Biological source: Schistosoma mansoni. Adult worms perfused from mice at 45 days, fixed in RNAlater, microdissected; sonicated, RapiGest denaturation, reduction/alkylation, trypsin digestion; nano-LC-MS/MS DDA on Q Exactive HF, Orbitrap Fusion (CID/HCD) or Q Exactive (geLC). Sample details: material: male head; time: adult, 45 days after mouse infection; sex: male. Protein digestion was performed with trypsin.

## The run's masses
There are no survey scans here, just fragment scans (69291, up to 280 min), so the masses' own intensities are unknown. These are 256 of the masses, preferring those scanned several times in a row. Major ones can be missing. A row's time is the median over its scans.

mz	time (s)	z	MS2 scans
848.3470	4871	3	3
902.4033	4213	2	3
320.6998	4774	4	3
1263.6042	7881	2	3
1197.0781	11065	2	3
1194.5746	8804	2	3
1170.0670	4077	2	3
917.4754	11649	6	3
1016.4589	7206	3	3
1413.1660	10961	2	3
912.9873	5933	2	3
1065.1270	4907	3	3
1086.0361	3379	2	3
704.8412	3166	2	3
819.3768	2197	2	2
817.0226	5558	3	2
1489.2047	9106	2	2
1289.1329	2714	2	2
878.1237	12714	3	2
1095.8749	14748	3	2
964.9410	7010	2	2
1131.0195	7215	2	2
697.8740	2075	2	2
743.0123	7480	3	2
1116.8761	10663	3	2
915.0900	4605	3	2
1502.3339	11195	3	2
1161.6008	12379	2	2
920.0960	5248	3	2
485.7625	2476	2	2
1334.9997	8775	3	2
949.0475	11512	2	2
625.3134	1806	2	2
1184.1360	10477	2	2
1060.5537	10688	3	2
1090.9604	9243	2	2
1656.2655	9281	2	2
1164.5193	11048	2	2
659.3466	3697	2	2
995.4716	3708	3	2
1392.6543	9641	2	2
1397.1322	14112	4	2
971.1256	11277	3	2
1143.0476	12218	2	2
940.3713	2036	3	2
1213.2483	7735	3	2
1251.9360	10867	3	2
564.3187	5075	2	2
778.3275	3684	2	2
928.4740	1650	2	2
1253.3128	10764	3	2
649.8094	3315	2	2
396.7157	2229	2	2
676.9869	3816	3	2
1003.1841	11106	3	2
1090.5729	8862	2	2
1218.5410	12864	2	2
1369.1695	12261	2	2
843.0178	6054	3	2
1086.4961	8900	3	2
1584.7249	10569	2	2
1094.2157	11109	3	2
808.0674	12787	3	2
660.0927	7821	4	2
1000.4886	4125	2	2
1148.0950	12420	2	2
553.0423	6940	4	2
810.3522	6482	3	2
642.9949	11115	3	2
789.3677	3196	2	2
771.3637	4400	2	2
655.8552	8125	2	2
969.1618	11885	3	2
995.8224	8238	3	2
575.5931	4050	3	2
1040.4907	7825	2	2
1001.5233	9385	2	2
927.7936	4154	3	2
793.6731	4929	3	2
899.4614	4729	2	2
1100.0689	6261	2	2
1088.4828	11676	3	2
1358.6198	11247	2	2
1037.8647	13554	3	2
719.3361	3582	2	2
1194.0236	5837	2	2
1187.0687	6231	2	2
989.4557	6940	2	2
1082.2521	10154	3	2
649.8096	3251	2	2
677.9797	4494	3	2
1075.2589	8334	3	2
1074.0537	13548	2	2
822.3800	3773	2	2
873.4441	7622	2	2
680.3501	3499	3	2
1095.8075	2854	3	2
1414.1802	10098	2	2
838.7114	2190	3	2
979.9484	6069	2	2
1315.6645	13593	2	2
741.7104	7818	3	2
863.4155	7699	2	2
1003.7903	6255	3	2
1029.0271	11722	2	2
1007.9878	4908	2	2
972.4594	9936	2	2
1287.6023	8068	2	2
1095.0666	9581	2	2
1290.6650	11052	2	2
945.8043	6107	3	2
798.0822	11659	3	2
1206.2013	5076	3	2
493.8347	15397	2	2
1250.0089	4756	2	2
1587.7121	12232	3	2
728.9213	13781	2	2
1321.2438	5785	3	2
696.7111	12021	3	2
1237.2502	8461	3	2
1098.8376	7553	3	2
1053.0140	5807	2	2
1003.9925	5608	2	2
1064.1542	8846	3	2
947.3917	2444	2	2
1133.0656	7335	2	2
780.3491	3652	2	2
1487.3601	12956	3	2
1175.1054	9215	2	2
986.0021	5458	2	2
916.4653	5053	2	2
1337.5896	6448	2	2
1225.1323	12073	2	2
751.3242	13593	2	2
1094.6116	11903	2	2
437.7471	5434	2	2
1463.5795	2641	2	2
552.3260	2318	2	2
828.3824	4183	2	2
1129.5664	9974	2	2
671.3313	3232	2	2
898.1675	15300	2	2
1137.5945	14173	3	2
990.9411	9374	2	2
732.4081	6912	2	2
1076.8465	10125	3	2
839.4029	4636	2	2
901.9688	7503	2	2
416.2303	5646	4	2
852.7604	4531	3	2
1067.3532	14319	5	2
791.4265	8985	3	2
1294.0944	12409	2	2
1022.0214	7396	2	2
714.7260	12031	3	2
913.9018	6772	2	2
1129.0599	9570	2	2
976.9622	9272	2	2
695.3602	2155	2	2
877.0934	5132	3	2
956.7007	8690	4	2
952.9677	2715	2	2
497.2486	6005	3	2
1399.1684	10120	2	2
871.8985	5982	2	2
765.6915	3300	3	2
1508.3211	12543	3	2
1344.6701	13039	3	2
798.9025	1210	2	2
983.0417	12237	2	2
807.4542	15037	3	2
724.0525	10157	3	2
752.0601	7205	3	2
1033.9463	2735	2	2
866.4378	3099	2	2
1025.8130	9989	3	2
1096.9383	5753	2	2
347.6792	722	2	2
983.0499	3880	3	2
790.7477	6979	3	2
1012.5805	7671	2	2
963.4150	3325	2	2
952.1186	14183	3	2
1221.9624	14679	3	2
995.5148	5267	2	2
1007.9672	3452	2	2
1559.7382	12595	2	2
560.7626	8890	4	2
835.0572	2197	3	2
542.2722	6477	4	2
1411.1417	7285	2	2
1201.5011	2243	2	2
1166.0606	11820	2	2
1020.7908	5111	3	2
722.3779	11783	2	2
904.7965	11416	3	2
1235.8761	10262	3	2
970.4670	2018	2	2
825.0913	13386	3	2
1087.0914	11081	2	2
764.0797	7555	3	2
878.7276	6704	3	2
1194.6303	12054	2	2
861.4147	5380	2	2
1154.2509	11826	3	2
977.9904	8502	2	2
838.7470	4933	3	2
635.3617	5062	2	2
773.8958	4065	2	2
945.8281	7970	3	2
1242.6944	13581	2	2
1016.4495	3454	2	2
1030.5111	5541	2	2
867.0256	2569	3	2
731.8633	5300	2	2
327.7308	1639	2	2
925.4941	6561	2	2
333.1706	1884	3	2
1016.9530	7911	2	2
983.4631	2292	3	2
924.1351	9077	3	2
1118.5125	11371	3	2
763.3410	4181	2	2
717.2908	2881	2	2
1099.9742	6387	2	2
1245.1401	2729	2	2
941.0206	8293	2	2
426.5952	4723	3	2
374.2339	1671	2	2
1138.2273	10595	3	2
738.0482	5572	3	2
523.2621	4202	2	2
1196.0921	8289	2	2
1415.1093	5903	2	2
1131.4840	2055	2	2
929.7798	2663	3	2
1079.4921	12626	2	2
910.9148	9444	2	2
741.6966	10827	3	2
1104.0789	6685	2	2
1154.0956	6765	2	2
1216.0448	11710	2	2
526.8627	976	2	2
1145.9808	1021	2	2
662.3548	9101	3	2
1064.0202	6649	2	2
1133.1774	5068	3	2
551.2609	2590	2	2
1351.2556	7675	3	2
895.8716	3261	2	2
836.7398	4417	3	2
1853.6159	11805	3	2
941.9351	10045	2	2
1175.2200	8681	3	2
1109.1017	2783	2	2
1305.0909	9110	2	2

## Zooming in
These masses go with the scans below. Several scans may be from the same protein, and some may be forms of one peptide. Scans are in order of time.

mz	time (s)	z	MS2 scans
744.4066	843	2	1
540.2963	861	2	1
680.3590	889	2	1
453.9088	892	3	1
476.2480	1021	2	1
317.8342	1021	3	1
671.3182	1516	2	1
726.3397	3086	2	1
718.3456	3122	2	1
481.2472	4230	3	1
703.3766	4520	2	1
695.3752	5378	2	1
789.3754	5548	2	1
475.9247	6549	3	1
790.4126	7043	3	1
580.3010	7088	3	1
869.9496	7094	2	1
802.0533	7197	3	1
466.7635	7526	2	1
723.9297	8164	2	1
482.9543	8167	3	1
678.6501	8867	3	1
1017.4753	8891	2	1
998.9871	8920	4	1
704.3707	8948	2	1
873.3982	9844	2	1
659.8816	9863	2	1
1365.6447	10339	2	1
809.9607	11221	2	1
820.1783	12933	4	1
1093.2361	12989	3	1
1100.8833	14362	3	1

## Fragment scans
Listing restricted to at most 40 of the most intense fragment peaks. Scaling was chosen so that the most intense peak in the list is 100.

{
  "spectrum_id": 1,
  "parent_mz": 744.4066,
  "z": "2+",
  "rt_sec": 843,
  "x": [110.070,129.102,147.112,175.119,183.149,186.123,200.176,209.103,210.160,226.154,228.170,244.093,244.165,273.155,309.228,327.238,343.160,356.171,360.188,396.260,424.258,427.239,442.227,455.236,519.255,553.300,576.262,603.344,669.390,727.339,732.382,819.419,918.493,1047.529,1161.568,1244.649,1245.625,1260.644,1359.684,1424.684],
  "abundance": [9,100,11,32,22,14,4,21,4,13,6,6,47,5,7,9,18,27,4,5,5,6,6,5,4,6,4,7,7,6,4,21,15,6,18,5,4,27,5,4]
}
Peaks accounted for:
129.102	y1-H2O
147.112	y1
200.176	a2
210.160	b2-H2O
226.154	y2-H2O
228.170	b2
244.165	y2
273.155	SGK internal
309.228	b3-H2O
327.238	b3
343.160	VNE internal
360.188	SSGK internal
424.258	b4-NH3
442.227	VVNE internal
553.300	b5-NH3
603.344	y6
669.390	b6
732.382	y7
819.419	y8
918.493	y9
1047.529	y10
1161.568	y11
1244.649	b12
1260.644	y12
Ranking:
#1 KVVNEVSESSGKPK: 99%
Protein: Putative alpha-amylase (A0A3Q0KEK4)

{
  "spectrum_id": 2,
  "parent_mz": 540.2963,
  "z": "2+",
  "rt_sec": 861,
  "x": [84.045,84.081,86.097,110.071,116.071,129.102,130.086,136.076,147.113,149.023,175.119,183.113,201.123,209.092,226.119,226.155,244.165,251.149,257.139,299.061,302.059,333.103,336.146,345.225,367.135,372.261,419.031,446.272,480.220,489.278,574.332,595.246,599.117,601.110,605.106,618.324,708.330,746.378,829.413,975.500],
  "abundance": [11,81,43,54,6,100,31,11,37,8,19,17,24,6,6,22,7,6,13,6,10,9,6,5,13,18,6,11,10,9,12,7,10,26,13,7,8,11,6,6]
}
Peaks accounted for:
84.081	immonium K-NH3
86.097	immonium L/I
110.071	immonium H
129.102	y1-H2O
130.086	y1-NH3
147.113	y1
201.123	a2
367.135	HND internal
372.261	y3
480.220	DLHN internal
708.330	b6
Ranking:
#1 IDLHNDPKK: 90%
Protein: Annexin (A0A3Q0KHN3)

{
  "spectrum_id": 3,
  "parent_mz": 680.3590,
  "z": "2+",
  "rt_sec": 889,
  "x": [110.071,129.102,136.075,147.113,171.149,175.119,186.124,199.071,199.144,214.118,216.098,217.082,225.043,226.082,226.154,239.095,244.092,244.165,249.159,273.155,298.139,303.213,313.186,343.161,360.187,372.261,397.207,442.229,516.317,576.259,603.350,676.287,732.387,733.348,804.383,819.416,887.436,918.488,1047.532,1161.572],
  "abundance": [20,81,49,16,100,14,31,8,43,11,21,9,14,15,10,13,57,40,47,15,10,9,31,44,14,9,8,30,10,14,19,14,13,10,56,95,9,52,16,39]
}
Relative to scan 1, this peptide measures about 128.10 Da lighter. Recurring here: that scan's y1, y2, y6, y7, y8, y9, y10 and y11. Moved by the same mass: scan 1's b3 to 199.144 (b2 here).
Peaks accounted for:
129.102	y1-H2O
147.113	y1
171.149	a2
186.124	GK internal
199.071	SE-H2O internal
199.144	b2
214.118	VN internal
216.098	NE-CO internal
217.082	SE internal
226.082	NE-H2O internal
226.154	y2-H2O
244.092	NE internal
244.165	y2
273.155	SGK internal
313.186	b3
343.161	VNE internal
360.187	SSGK internal
372.261	y3
442.229	b4
516.317	y5
603.350	y6
732.387	y7
819.416	y8
918.488	y9
1047.532	y10
1161.572	y11
Ranking:
#1 VVNEVSESSGKPK: 99%
Protein: Putative alpha-amylase (A0A3Q0KEK4)

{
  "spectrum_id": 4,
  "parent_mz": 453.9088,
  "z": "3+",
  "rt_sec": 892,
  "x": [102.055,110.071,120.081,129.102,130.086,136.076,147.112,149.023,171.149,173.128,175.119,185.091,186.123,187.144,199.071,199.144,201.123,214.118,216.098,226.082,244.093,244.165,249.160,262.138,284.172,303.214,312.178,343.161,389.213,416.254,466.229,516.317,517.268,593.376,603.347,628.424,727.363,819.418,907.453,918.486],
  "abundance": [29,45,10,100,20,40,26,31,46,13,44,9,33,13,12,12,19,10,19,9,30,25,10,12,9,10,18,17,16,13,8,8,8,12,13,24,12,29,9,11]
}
Same neutral mass as scan 3, at another charge and at about the same time. Shared peaks include that scan's b2, y1, y2, y5, y6, y8 and y9.
Peaks accounted for:
102.055	immonium E
129.102	y1-H2O
130.086	y1-NH3
147.112	y1
171.149	a2
199.144	b2
244.165	y2
343.161	VNE internal
516.317	y5
603.347	y6
819.418	y8
918.486	y9
Ranking:
#1 VVNEVSESSGKPK: 99%
Protein: Putative alpha-amylase (A0A3Q0KEK4)

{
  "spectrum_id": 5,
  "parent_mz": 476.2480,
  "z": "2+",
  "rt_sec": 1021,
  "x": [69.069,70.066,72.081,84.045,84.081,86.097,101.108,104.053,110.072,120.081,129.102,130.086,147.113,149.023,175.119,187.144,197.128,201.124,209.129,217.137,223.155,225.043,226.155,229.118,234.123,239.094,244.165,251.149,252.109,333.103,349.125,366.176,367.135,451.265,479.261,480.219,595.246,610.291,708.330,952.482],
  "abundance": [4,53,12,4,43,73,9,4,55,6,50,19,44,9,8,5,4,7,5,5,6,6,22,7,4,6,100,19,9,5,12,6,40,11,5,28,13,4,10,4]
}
Compared with scan 2, the neutral mass is about 128.10 Da lighter. Recurring here: scan 2's b6 and y1. Shifted by that mass: that scan's y3 to 244.165 (y2 here).
Peaks accounted for:
70.066	immonium P
84.081	immonium K-NH3
86.097	immonium L/I
101.108	immonium K
110.072	immonium H
129.102	y1-H2O
130.086	y1-NH3
147.113	y1
201.124	a2
223.155	LH-CO internal
226.155	y2-H2O
229.118	b2
244.165	y2
251.149	LH internal
252.109	HN internal
366.176	DLH internal
367.135	HND internal
451.265	a4
479.261	b4
480.219	DLHN internal
610.291	y5
708.330	b6
Ranking:
#1 IDLHNDPK: 99%
Protein: Annexin (A0A3Q0KHN3)

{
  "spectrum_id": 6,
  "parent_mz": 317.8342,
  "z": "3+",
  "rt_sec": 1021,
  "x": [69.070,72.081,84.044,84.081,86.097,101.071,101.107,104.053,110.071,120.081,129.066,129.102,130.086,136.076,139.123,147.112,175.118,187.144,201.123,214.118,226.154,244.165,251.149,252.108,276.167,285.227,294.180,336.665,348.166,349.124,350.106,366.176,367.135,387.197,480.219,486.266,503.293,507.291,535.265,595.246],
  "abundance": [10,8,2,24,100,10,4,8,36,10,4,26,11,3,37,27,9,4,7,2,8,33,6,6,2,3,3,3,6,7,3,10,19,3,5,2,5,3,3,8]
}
Peaks accounted for:
84.081	immonium K-NH3
86.097	immonium L/I
101.107	immonium K
110.071	immonium H
129.102	y1-H2O
130.086	y1-NH3
147.112	y1
201.123	a2
226.154	y2-H2O
244.165	y2
251.149	LH internal
252.108	HN internal
366.176	DLH internal
367.135	HND internal
480.219	DLHN internal
Ranking:
#1 IDLHNDPK: 80%
#2 other: 20%
Protein: Annexin (A0A3Q0KHN3), if the peptide is right

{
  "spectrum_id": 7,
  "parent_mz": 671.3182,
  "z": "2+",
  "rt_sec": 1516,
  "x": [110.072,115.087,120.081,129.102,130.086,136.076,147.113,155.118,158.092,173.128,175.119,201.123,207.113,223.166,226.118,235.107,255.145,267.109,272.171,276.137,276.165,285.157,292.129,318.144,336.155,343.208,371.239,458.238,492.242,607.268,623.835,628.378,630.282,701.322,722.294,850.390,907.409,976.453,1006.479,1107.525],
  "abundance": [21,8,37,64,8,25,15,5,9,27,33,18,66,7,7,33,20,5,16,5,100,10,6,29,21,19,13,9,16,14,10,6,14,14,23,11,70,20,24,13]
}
Peaks accounted for:
129.102	y1-H2O
130.086	y1-NH3
136.076	immonium Y
147.113	y1
226.118	b2-H2O
276.137	y2-H2O
607.268	y10++
Ranking:
#1 KDAEELYQAM(ox)K: 60%
#2 other: 40%
Protein: Annexin (A0A3Q0KHN3), if the peptide is right

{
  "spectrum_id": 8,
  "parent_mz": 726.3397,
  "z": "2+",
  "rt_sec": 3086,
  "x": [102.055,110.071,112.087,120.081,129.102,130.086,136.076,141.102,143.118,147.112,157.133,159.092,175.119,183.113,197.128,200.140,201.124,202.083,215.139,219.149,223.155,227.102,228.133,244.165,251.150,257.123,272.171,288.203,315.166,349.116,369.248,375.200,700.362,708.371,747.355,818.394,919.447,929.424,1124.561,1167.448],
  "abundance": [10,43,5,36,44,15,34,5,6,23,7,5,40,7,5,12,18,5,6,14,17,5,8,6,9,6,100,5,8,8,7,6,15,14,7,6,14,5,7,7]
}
Peaks accounted for:
112.087	immonium R-NH3
175.119	y1
202.083	b2
272.171	y2
349.116	b3
747.355	y7
818.394	y8
919.447	y9
Ranking:
#1 NSM(ox)ALTAASTTDPR: 99%
Protein: Putative alpha-amylase (A0A3Q0KEK4)

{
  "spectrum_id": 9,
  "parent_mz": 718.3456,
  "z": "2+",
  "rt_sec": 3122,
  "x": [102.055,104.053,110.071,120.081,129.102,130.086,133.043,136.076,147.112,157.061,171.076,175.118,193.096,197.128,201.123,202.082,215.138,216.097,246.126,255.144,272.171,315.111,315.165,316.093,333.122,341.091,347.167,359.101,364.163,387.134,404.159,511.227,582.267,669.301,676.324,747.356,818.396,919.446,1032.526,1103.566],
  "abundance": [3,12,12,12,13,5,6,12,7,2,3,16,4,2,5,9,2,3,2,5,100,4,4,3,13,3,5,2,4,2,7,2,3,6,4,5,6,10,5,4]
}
Compared with scan 8, this peptide measures about 15.99 Da lighter. The peaks in common include that scan's b2, y1, y2, y7, y8 and y9. Shifted by that mass: that scan's b3 to 333.122.
Peaks accounted for:
104.053	immonium M
175.118	y1
197.128	LT-H2O internal
202.082	b2
215.138	LT internal
255.144	y2-NH3
272.171	y2
315.111	b3-H2O
316.093	b3-NH3
333.122	b3
387.134	b4-NH3
404.159	b4
676.324	y6
747.356	y7
818.396	y8
919.446	y9
1032.526	y10
1103.566	y11
Ranking:
#1 NSMALTAASTTDPR: 99%
Protein: Putative alpha-amylase (A0A3Q0KEK4)

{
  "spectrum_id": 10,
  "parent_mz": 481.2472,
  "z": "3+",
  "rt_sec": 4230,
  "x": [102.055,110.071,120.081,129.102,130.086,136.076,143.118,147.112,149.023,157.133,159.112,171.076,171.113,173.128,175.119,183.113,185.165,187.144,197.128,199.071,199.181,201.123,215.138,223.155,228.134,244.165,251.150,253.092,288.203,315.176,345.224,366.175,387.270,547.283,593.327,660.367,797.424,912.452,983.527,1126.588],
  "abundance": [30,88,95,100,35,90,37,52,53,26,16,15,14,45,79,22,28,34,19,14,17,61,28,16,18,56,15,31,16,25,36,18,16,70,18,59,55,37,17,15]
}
Peaks accounted for:
102.055	a1
110.071	immonium H
175.119	y1
199.071	b2-H2O
345.224	y3
366.175	LDH internal
547.283	y5
660.367	y6
797.424	y7
912.452	y8
1126.588	y10
Ranking:
#1 ESVTLDHISDVAR: 99%
Protein: Putative alpha-amylase (A0A3Q0KEK4)

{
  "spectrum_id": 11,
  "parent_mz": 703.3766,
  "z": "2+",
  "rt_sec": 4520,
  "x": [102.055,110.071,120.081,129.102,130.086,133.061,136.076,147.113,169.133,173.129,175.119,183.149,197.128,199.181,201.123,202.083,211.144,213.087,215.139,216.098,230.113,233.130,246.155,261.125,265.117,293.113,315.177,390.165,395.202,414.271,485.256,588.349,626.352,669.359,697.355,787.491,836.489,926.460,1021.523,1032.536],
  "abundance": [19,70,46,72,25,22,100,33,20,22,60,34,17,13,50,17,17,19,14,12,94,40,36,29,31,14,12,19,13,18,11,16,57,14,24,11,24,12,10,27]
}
Peaks accounted for:
175.119	y1
197.128	b2-CH4SO
233.130	a2
246.155	y2
261.125	b2
588.349	y5
1032.536	y9
Ranking:
#1 M(ox)LLTDIDKVDAR: 90%
Protein: Annexin (A0A3Q0KHN3)

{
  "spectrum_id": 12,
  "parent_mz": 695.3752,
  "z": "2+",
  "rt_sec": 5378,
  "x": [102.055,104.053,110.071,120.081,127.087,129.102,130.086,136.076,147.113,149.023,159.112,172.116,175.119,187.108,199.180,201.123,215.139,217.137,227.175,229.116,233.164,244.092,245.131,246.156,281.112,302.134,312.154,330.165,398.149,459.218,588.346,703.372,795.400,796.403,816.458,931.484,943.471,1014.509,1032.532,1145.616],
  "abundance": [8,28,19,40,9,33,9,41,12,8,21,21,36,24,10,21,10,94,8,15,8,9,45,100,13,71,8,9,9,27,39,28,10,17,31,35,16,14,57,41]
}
Against scan 11, the neutral mass is about 16.00 Da lighter. Recurring here: scan 11's y1, y2, y5 and y9.
Peaks accounted for:
104.053	immonium M
175.119	y1
199.180	LL-CO internal
201.123	DI-CO internal
215.139	LT internal
217.137	a2
227.175	LL internal
229.116	DI internal
245.131	b2
246.156	y2
312.154	LTD-H2O internal
330.165	LTD internal
588.346	y5
703.372	y6
816.458	y7
931.484	y8
1032.532	y9
1145.616	y10
Ranking:
#1 MLLTDIDKVDAR: 99%
Protein: Annexin (A0A3Q0KHN3)

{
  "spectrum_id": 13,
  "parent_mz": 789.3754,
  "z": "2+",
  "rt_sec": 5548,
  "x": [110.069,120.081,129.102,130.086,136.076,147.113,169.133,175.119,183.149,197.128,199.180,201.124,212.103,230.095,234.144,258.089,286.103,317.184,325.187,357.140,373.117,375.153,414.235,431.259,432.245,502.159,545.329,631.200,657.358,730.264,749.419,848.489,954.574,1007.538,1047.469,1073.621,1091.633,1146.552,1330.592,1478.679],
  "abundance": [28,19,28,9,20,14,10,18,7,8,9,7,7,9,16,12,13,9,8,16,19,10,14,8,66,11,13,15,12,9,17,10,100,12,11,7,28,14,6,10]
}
Peaks accounted for:
120.081	immonium F
129.102	y1-H2O
130.086	y1-NH3
147.113	y1
169.133	a2
197.128	b2
234.144	y2
317.184	y3-H2O
373.117	PC(cam)D internal
414.235	y4-H2O
432.245	y4
502.159	PC(cam)DE internal
545.329	y5
631.200	PC(cam)DEE internal
730.264	b6
749.419	y7
848.489	y8
1478.679	y13
Ranking:
#1 VPC(cam)DEEVGFLPTSK: 99%
Protein: Putative alpha-amylase (A0A3Q0KEK4)

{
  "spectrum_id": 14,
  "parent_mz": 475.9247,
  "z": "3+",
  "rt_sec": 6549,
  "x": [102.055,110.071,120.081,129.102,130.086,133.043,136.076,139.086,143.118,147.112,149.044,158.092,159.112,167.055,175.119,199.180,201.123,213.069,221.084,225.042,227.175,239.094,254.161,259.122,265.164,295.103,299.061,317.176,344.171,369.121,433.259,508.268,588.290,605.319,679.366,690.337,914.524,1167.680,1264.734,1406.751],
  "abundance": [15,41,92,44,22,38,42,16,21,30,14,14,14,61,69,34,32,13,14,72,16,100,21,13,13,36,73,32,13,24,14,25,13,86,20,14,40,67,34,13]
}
Peaks accounted for:
120.081	immonium F
133.043	a1
158.092	y1-NH3
175.119	y1
344.171	y2-NH3
508.268	y3
588.290	y4-NH3
605.319	y4
690.337	b6-NH3
914.524	y7
1167.680	y9
1264.734	y10
Ranking:
#1 C(cam)PPRPVLPFWR via the M+1 peak: 99%
Protein: Putative alpha-amylase (A0A3Q0KEK4)

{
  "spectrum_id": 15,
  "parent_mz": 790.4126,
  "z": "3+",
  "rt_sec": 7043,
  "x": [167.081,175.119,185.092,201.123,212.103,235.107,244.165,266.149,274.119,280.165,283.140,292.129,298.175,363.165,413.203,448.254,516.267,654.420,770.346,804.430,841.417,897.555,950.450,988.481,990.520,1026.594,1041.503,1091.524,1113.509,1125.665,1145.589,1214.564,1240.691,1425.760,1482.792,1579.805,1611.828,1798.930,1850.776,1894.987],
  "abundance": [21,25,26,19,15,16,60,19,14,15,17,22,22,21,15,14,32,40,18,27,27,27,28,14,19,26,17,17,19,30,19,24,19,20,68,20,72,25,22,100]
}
Peaks accounted for:
244.165	y2
804.430	y7
950.450	b18++
990.520	y9
1145.589	b11
Ranking:
#1 KKPNAVSGTFDFSSVC(cam)SSIIPK: 60%
#2 other: 40%
Protein: Putative alpha-amylase (A0A3Q0KEK4), if the peptide is right

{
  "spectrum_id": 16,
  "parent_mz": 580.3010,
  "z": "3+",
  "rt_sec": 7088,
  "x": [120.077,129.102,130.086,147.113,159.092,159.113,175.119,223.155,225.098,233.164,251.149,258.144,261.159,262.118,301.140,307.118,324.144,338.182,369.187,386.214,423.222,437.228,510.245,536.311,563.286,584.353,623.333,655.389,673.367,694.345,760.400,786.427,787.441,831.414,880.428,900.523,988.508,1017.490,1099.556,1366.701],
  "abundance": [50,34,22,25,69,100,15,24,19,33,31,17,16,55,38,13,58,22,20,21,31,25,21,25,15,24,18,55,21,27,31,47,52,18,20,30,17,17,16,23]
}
Peaks accounted for:
129.102	y1-H2O
130.086	y1-NH3
147.113	y1
159.092	immonium W
159.113	a2
258.144	y2-H2O
338.182	SHL internal
423.222	y3
437.228	WHL internal
510.245	b4
536.311	y4
623.333	b5
673.367	y5
760.400	y6
880.428	b7
988.508	y8
1099.556	y9-NH3
1366.701	y11
Ranking:
#1 SVWHLQEVSHLFEK: 99%
Protein: Annexin (A0A3Q0KHN3)

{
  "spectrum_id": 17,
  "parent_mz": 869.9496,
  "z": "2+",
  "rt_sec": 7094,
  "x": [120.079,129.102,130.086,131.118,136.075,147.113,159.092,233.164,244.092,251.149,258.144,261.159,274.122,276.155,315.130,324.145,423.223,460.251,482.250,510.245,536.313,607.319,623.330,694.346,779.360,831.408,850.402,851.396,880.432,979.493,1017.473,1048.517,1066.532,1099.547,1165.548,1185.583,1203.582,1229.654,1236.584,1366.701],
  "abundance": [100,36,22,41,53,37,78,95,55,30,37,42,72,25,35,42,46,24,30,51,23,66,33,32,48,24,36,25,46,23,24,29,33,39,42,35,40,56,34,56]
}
The same neutral mass as scan 16, at another charge and at about the same time. Recurring here: scan 16's b4, b5, b7, y1, y3, y4 and y11.
Peaks accounted for:
120.079	immonium F
129.102	y1-H2O
130.086	y1-NH3
147.113	y1
159.092	immonium W
251.149	HL internal
258.144	y2-H2O
276.155	y2
324.145	WH internal
423.223	y3
482.250	a4
510.245	b4
536.313	y4
623.330	b5
880.432	b7
979.493	b8
1048.517	b9-H2O
1066.532	b9
1099.547	y9-NH3
1185.583	b10-H2O
1203.582	b10
1229.654	y10
1366.701	y11
Ranking:
#1 SVWHLQEVSHLFEK: 99%
Protein: Annexin (A0A3Q0KHN3)
Probably co-isolated: FINEASDLAGDFGNAAK (2+), giving b2 261.159, y5 460.251, y6 607.319, y9 850.402, y12 1165.548, y13 1236.584

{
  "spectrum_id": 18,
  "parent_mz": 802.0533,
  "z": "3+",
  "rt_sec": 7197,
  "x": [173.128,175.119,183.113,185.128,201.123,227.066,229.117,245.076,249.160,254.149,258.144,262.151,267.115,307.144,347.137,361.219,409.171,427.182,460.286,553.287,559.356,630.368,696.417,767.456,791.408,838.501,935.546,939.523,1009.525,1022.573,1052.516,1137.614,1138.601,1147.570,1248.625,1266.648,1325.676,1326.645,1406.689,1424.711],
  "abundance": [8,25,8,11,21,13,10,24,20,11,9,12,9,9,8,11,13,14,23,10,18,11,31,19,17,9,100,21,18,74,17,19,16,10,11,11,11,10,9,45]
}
Peaks accounted for:
173.128	LS-CO internal
175.119	y1
183.113	LS-H2O internal
201.123	LS internal
227.066	b2-H2O
229.117	DL internal
245.076	b2
262.151	y2
347.137	SMQ internal
361.219	y3
427.182	b4-H2O
460.286	y4
559.356	y5
696.417	y6
767.456	y7
838.501	y8
935.546	y9
1022.573	y10
1137.614	y11
1248.625	y12-H2O
1266.648	y12
1406.689	y14-H2O
1424.711	y14
Ranking:
#1 EDLSMQYLGTEDSPAAHVVVSR: 99%
Protein: Putative alpha-amylase (A0A3Q0KEK4)

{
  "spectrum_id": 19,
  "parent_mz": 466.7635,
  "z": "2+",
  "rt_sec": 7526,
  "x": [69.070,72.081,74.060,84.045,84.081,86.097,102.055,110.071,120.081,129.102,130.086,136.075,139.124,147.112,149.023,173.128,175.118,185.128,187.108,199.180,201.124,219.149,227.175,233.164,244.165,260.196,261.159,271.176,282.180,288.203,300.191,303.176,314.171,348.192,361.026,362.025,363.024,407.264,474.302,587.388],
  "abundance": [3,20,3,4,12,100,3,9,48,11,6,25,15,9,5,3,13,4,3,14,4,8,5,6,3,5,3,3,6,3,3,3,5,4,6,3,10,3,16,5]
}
Peaks accounted for:
72.081	immonium V
84.045	a1
86.097	immonium L/I
136.075	immonium Y
173.128	LS-CO internal
175.118	y1
187.108	SV internal
201.124	LS internal
271.176	y2-NH3
282.180	LSV-H2O internal
288.203	y2
300.191	LSV internal
348.192	AYL internal
474.302	y4
587.388	y5
Ranking:
#1 (pyro)-QAYLSVLR: 98%
Protein: Annexin (A0A3Q0KHN3)

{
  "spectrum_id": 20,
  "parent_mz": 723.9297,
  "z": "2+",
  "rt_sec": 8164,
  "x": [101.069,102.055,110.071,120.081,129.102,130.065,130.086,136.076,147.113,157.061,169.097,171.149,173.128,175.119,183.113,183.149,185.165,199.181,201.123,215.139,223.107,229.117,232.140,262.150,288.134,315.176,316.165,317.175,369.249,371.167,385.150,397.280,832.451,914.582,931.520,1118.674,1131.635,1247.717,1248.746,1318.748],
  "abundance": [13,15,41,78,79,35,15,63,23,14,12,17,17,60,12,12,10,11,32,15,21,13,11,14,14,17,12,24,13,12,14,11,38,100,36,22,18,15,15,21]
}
Peaks accounted for:
102.055	immonium E
120.081	immonium F
175.119	y1
183.113	b2-NH3
316.165	FPA internal
914.582	y8
1118.674	y10
1247.717	y11
1318.748	y12
Ranking:
#1 KAEGFPAFIVVLR: 90%
Protein: Putative alpha-amylase (A0A3Q0KEK4)

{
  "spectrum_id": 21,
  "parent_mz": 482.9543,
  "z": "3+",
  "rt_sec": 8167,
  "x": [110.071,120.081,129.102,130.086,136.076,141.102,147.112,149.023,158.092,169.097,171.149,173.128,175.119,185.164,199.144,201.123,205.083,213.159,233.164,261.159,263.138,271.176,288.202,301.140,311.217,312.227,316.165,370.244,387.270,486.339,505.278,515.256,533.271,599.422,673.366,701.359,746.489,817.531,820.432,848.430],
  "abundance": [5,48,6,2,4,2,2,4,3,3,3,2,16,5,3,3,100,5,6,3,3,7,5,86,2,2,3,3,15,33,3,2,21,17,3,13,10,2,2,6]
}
Peaks accounted for:
120.081	immonium F
141.102	PA-CO internal
158.092	y1-NH3
169.097	PA internal
171.149	VV-CO internal
175.119	y1
185.164	IV-CO internal
199.144	VV internal
213.159	IV internal
233.164	FI-CO internal
261.159	FI internal
271.176	y2-NH3
288.202	y2
312.227	IVV internal
316.165	FPA internal
370.244	y3-NH3
387.270	y3
486.339	y4
505.278	a5
515.256	b5-H2O
533.271	b5
599.422	y5
673.366	a7
701.359	b7
746.489	y6
817.531	y7
820.432	a8
848.430	b8
Ranking:
#1 KAEGFPAFIVVLR: 99%
Protein: Putative alpha-amylase (A0A3Q0KEK4)

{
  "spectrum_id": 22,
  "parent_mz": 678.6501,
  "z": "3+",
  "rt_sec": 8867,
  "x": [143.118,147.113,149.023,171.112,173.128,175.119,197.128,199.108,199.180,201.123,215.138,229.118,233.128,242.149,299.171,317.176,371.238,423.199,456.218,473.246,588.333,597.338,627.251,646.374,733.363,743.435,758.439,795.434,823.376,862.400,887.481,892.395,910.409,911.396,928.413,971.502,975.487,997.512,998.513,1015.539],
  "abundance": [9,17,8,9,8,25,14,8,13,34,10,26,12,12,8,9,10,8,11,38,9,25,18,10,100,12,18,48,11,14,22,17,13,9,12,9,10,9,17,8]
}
Peaks accounted for:
175.119	y1
456.218	y5-NH3
473.246	y5
627.251	b5
733.363	y7
823.376	b7-H2O
862.400	y8
910.409	b8-H2O
928.413	b8
975.487	y9
Ranking:
#1 HSWTDLTSMLEPYPSGGR: 90%
Protein: Putative alpha-amylase (A0A3Q0KEK4)

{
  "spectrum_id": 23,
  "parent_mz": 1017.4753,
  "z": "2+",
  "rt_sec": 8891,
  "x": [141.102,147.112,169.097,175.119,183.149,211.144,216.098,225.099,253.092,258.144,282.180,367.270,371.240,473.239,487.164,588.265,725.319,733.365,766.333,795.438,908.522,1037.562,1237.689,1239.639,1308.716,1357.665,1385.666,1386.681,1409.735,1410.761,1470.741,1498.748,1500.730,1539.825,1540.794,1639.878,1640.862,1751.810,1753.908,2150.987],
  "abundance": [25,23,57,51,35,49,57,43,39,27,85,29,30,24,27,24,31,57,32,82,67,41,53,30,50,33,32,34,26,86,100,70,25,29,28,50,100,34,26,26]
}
Same neutral mass as scan 22, at another charge and at about the same time. Shared peaks include that scan's y1, y5 and y7.
Peaks accounted for:
175.119	y1
225.099	b2
473.239	y5
733.365	y7
Ranking:
#1 HSWTDLTSMLEPYPSGGR: 60%
#2 other: 40%
Protein: Putative alpha-amylase (A0A3Q0KEK4), if the peptide is right

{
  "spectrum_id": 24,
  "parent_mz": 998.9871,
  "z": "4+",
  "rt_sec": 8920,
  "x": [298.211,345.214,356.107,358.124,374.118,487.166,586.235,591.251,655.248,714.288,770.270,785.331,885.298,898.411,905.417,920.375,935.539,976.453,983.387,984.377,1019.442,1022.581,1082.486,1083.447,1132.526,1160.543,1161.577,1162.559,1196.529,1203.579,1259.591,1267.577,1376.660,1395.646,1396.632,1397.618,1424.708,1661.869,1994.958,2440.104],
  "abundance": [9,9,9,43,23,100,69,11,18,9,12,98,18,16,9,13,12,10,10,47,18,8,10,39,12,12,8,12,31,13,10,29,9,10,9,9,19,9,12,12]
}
Relative to scan 18, the neutral mass is about 1588.78 Da heavier. The peaks in common include that scan's y9, y10 and y14.
Peaks accounted for:
298.211	b3
935.539	y9
1022.581	y10
1424.708	y14
Ranking:
#1 LLAVDAGNTGYGISEKEDLSMQYLGTEDSPAAHVVVSR: 60%
#2 other: 40%
Protein: Putative alpha-amylase (A0A3Q0KEK4), if the peptide is right

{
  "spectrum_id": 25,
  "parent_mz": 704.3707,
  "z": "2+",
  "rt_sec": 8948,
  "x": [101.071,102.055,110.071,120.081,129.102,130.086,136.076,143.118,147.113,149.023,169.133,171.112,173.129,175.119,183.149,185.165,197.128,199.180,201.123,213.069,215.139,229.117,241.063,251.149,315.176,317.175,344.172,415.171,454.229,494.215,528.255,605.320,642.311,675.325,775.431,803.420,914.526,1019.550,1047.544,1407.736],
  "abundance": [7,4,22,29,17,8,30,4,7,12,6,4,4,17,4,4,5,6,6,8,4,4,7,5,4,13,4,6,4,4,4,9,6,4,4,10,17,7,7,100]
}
Peaks accounted for:
120.081	immonium F
175.119	y1
213.069	a2
241.063	b2
344.172	y2-NH3
494.215	b4
605.320	y4
775.431	a7
803.420	b7
914.526	y7
1019.550	a9
1047.544	b9
1407.736	precursor
Ranking:
#1 C(pyrocam)PPRPVLPFWR: 75%
#2 other: 25%
Protein: Putative alpha-amylase (A0A3Q0KEK4), if the peptide is right

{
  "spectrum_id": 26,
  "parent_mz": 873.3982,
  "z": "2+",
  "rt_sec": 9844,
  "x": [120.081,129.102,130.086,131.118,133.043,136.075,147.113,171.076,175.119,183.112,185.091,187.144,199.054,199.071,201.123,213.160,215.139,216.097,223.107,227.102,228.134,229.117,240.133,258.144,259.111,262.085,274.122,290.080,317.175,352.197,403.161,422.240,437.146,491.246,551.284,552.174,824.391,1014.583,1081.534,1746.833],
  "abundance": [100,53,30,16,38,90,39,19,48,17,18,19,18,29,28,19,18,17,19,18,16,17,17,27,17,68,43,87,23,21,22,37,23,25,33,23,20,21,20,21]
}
Peaks accounted for:
120.081	immonium F
129.102	y1-H2O
130.086	y1-NH3
133.043	a1
147.113	y1
183.112	SI-H2O internal
201.123	SI internal
229.117	DL internal
258.144	y2-NH3
262.085	a2
274.122	IC(cam) internal
290.080	b2
403.161	C(cam)IE internal
422.240	y3
437.146	b3
551.284	y4
552.174	b4
824.391	y6
1081.534	y9
Ranking:
#1 C(cam)EFDLGSIC(cam)IEFQK: 99%
Protein: Annexin (A0A3Q0KHN3)

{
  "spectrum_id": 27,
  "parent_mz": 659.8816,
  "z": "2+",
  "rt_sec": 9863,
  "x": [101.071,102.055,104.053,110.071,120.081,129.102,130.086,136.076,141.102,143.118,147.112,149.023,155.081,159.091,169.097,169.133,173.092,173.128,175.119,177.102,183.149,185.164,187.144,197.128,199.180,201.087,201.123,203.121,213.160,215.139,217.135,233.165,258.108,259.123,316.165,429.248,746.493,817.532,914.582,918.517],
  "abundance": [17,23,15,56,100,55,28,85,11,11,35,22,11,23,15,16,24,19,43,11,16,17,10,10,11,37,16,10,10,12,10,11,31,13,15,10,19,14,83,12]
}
Against scan 21, the neutral mass is about 128.09 Da lighter. Recurring here: that scan's y1, y6 and y7.
Peaks accounted for:
102.055	immonium E
120.081	immonium F
173.092	a2
175.119	y1
201.087	b2
258.108	b3
316.165	FPA internal
429.248	PAFI internal
746.493	y6
817.532	y7
914.582	y8
Ranking:
#1 AEGFPAFIVVLR: 99%
Protein: Putative alpha-amylase (A0A3Q0KEK4)

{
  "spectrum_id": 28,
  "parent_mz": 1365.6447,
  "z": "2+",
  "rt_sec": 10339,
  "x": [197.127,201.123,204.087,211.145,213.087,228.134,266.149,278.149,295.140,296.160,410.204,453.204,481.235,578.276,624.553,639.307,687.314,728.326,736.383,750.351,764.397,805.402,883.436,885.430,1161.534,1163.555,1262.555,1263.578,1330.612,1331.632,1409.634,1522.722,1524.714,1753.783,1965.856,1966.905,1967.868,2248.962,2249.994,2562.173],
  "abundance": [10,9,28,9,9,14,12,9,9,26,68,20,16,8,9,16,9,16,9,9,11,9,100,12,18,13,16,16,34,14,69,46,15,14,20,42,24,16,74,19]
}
Peaks accounted for:
201.123	VT internal
266.149	b3
278.149	PPT-H2O internal
296.160	PPT internal
410.204	PPTN internal
453.204	y3
481.235	b5
639.307	y5
764.397	b8
883.436	y7
1161.534	y9
1262.555	y10
1409.634	y11
1522.722	y12
1966.905	y16
2249.994	y19
2562.173	y22
Ranking:
#1 APPTNPSVTNNDIFTYDMLSVYDR: 90%
Protein: Putative alpha-amylase (A0A3Q0KEK4)

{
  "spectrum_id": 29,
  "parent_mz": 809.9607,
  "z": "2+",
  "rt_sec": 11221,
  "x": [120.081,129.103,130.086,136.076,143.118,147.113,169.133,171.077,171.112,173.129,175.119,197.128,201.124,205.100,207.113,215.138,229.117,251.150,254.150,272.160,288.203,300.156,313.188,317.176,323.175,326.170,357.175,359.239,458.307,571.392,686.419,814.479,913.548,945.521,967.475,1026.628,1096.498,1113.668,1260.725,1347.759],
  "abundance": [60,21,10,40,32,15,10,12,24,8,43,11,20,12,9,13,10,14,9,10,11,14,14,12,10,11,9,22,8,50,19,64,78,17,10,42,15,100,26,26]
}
Peaks accounted for:
120.081	immonium F
143.118	a2
171.112	b2
173.129	SL-CO internal
175.119	y1
197.128	IT-H2O internal
201.124	SL internal
215.138	IT internal
229.117	DL internal
254.150	b3-H2O
272.160	b3
288.203	y2
357.175	QDL internal
359.239	y3
458.307	y4
571.392	y5
686.419	y6
814.479	y7
913.548	y8
1026.628	y9
1113.668	y10
1260.725	y11
1347.759	y12
Ranking:
#1 GITSFSLVQDLVAIR: 99%
Protein: Putative alpha-amylase (A0A3Q0KEK4)

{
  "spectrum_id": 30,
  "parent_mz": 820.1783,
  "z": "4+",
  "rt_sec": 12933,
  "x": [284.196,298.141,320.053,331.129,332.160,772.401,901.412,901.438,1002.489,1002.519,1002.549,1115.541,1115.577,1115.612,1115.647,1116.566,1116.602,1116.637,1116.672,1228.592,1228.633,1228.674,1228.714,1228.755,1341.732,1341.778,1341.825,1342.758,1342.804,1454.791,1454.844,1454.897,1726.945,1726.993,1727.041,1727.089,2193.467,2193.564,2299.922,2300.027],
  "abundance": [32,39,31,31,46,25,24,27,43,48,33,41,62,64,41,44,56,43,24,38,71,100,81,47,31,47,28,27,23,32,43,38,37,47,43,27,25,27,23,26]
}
Peaks accounted for:
1002.519	y8
1115.612	y9
1228.674	y10
1341.778	y11
1454.844	y12
Ranking:
#1 TLVDSLASETSGDFESALLLILNTC(cam)LNRPK: 60%
#2 other: 40%
Protein: Annexin (A0A3Q0KHN3), if the peptide is right

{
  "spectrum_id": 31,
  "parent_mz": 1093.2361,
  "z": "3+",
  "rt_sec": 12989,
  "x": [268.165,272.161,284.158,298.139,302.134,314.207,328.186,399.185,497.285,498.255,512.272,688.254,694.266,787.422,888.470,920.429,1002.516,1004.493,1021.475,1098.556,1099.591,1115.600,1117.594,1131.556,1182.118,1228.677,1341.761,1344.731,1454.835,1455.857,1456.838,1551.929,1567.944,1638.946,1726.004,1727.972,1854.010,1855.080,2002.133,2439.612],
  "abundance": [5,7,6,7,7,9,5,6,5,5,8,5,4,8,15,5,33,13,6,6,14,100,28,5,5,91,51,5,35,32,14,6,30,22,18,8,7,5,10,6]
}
Peaks accounted for:
272.161	SLA internal
302.134	VDS internal
314.207	b3
328.186	LVD internal
497.285	y4-NH3
498.255	b5-H2O
787.422	b8
888.470	y7
1002.516	y8
1098.556	y9-NH3
1115.600	y9
1228.677	y10
1341.761	y11
1454.835	y12
1567.944	y13
1638.946	y14
1726.004	y15
1855.080	y16
2002.133	y17
Ranking:
#1 TLVDSLASETSGDFESALLLILNTC(cam)LNRPK: 90%
Protein: Annexin (A0A3Q0KHN3)

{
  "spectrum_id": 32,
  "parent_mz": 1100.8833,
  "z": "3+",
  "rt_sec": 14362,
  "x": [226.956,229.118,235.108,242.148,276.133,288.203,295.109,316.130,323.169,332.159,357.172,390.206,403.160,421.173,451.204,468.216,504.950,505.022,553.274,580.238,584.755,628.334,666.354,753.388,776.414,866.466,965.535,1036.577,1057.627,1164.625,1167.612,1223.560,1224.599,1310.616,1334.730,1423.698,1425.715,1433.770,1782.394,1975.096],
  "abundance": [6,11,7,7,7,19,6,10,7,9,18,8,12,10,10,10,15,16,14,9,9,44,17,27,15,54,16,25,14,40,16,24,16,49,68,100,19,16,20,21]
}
Peaks accounted for: -
Ranking: unidentified

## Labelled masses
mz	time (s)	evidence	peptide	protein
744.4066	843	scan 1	KVVNEVSESSGKPK	Putative alpha-amylase (A0A3Q0KEK4)
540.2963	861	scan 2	IDLHNDPKK	Annexin (A0A3Q0KHN3)
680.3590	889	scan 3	VVNEVSESSGKPK	Putative alpha-amylase (A0A3Q0KEK4)
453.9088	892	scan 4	VVNEVSESSGKPK	Putative alpha-amylase (A0A3Q0KEK4)
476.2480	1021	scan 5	IDLHNDPK	Annexin (A0A3Q0KHN3)
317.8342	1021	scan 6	IDLHNDPK (uncertain)	Annexin (A0A3Q0KHN3), if the peptide is right
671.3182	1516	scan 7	KDAEELYQAM(ox)K (uncertain)	Annexin (A0A3Q0KHN3), if the peptide is right
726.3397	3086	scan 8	NSM(ox)ALTAASTTDPR	Putative alpha-amylase (A0A3Q0KEK4)
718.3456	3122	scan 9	NSMALTAASTTDPR	Putative alpha-amylase (A0A3Q0KEK4)
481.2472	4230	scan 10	ESVTLDHISDVAR	Putative alpha-amylase (A0A3Q0KEK4)
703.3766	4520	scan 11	M(ox)LLTDIDKVDAR	Annexin (A0A3Q0KHN3)
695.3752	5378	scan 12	MLLTDIDKVDAR	Annexin (A0A3Q0KHN3)
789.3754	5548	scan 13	VPC(cam)DEEVGFLPTSK	Putative alpha-amylase (A0A3Q0KEK4)
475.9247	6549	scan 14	C(cam)PPRPVLPFWR via the M+1 peak	Putative alpha-amylase (A0A3Q0KEK4)
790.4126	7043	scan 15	KKPNAVSGTFDFSSVC(cam)SSIIPK (uncertain)	Putative alpha-amylase (A0A3Q0KEK4), if the peptide is right
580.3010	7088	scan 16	SVWHLQEVSHLFEK	Annexin (A0A3Q0KHN3)
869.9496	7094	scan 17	SVWHLQEVSHLFEK	Annexin (A0A3Q0KHN3)
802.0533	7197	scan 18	EDLSMQYLGTEDSPAAHVVVSR	Putative alpha-amylase (A0A3Q0KEK4)
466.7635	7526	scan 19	(pyro)-QAYLSVLR	Annexin (A0A3Q0KHN3)
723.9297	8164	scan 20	KAEGFPAFIVVLR	Putative alpha-amylase (A0A3Q0KEK4)
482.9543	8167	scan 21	KAEGFPAFIVVLR	Putative alpha-amylase (A0A3Q0KEK4)
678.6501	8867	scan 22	HSWTDLTSMLEPYPSGGR	Putative alpha-amylase (A0A3Q0KEK4)
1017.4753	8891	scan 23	HSWTDLTSMLEPYPSGGR (uncertain)	Putative alpha-amylase (A0A3Q0KEK4), if the peptide is right
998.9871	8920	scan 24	LLAVDAGNTGYGISEKEDLSMQYLGTEDSPAAHVVVSR (uncertain)	Putative alpha-amylase (A0A3Q0KEK4), if the peptide is right
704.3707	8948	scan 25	C(pyrocam)PPRPVLPFWR (uncertain)	Putative alpha-amylase (A0A3Q0KEK4), if the peptide is right
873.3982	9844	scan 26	C(cam)EFDLGSIC(cam)IEFQK	Annexin (A0A3Q0KHN3)
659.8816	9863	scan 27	AEGFPAFIVVLR	Putative alpha-amylase (A0A3Q0KEK4)
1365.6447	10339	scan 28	APPTNPSVTNNDIFTYDMLSVYDR	Putative alpha-amylase (A0A3Q0KEK4)
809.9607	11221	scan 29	GITSFSLVQDLVAIR	Putative alpha-amylase (A0A3Q0KEK4)
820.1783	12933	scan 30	TLVDSLASETSGDFESALLLILNTC(cam)LNRPK (uncertain)	Annexin (A0A3Q0KHN3), if the peptide is right
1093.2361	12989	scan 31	TLVDSLASETSGDFESALLLILNTC(cam)LNRPK	Annexin (A0A3Q0KHN3)
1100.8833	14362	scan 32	no label	-

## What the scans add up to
- Scans 1, 3, 4, 8, 9, 10, 13, 14, 18, 20, 21, 22, 27, 28 and 29: 12 peptides of Putative alpha-amylase (A0A3Q0KEK4). These scans cover residues 10-23, 89-99, 204-221, 253-265, 325-338, 355-376, 386-423, 526-540 and 570-582 of its 640 residues. Scans 15, 23, 24 and 25 may belong here too.
- Scans 2, 5, 11, 12, 16, 17, 19, 26 and 31: 7 peptides of Annexin (A0A3Q0KHN3). These scans cover residues 22-30, 94-105, 138-145, 235-248, 253-282 and 310-323 of its 354 residues. Scans 6, 7 and 30 may belong here too.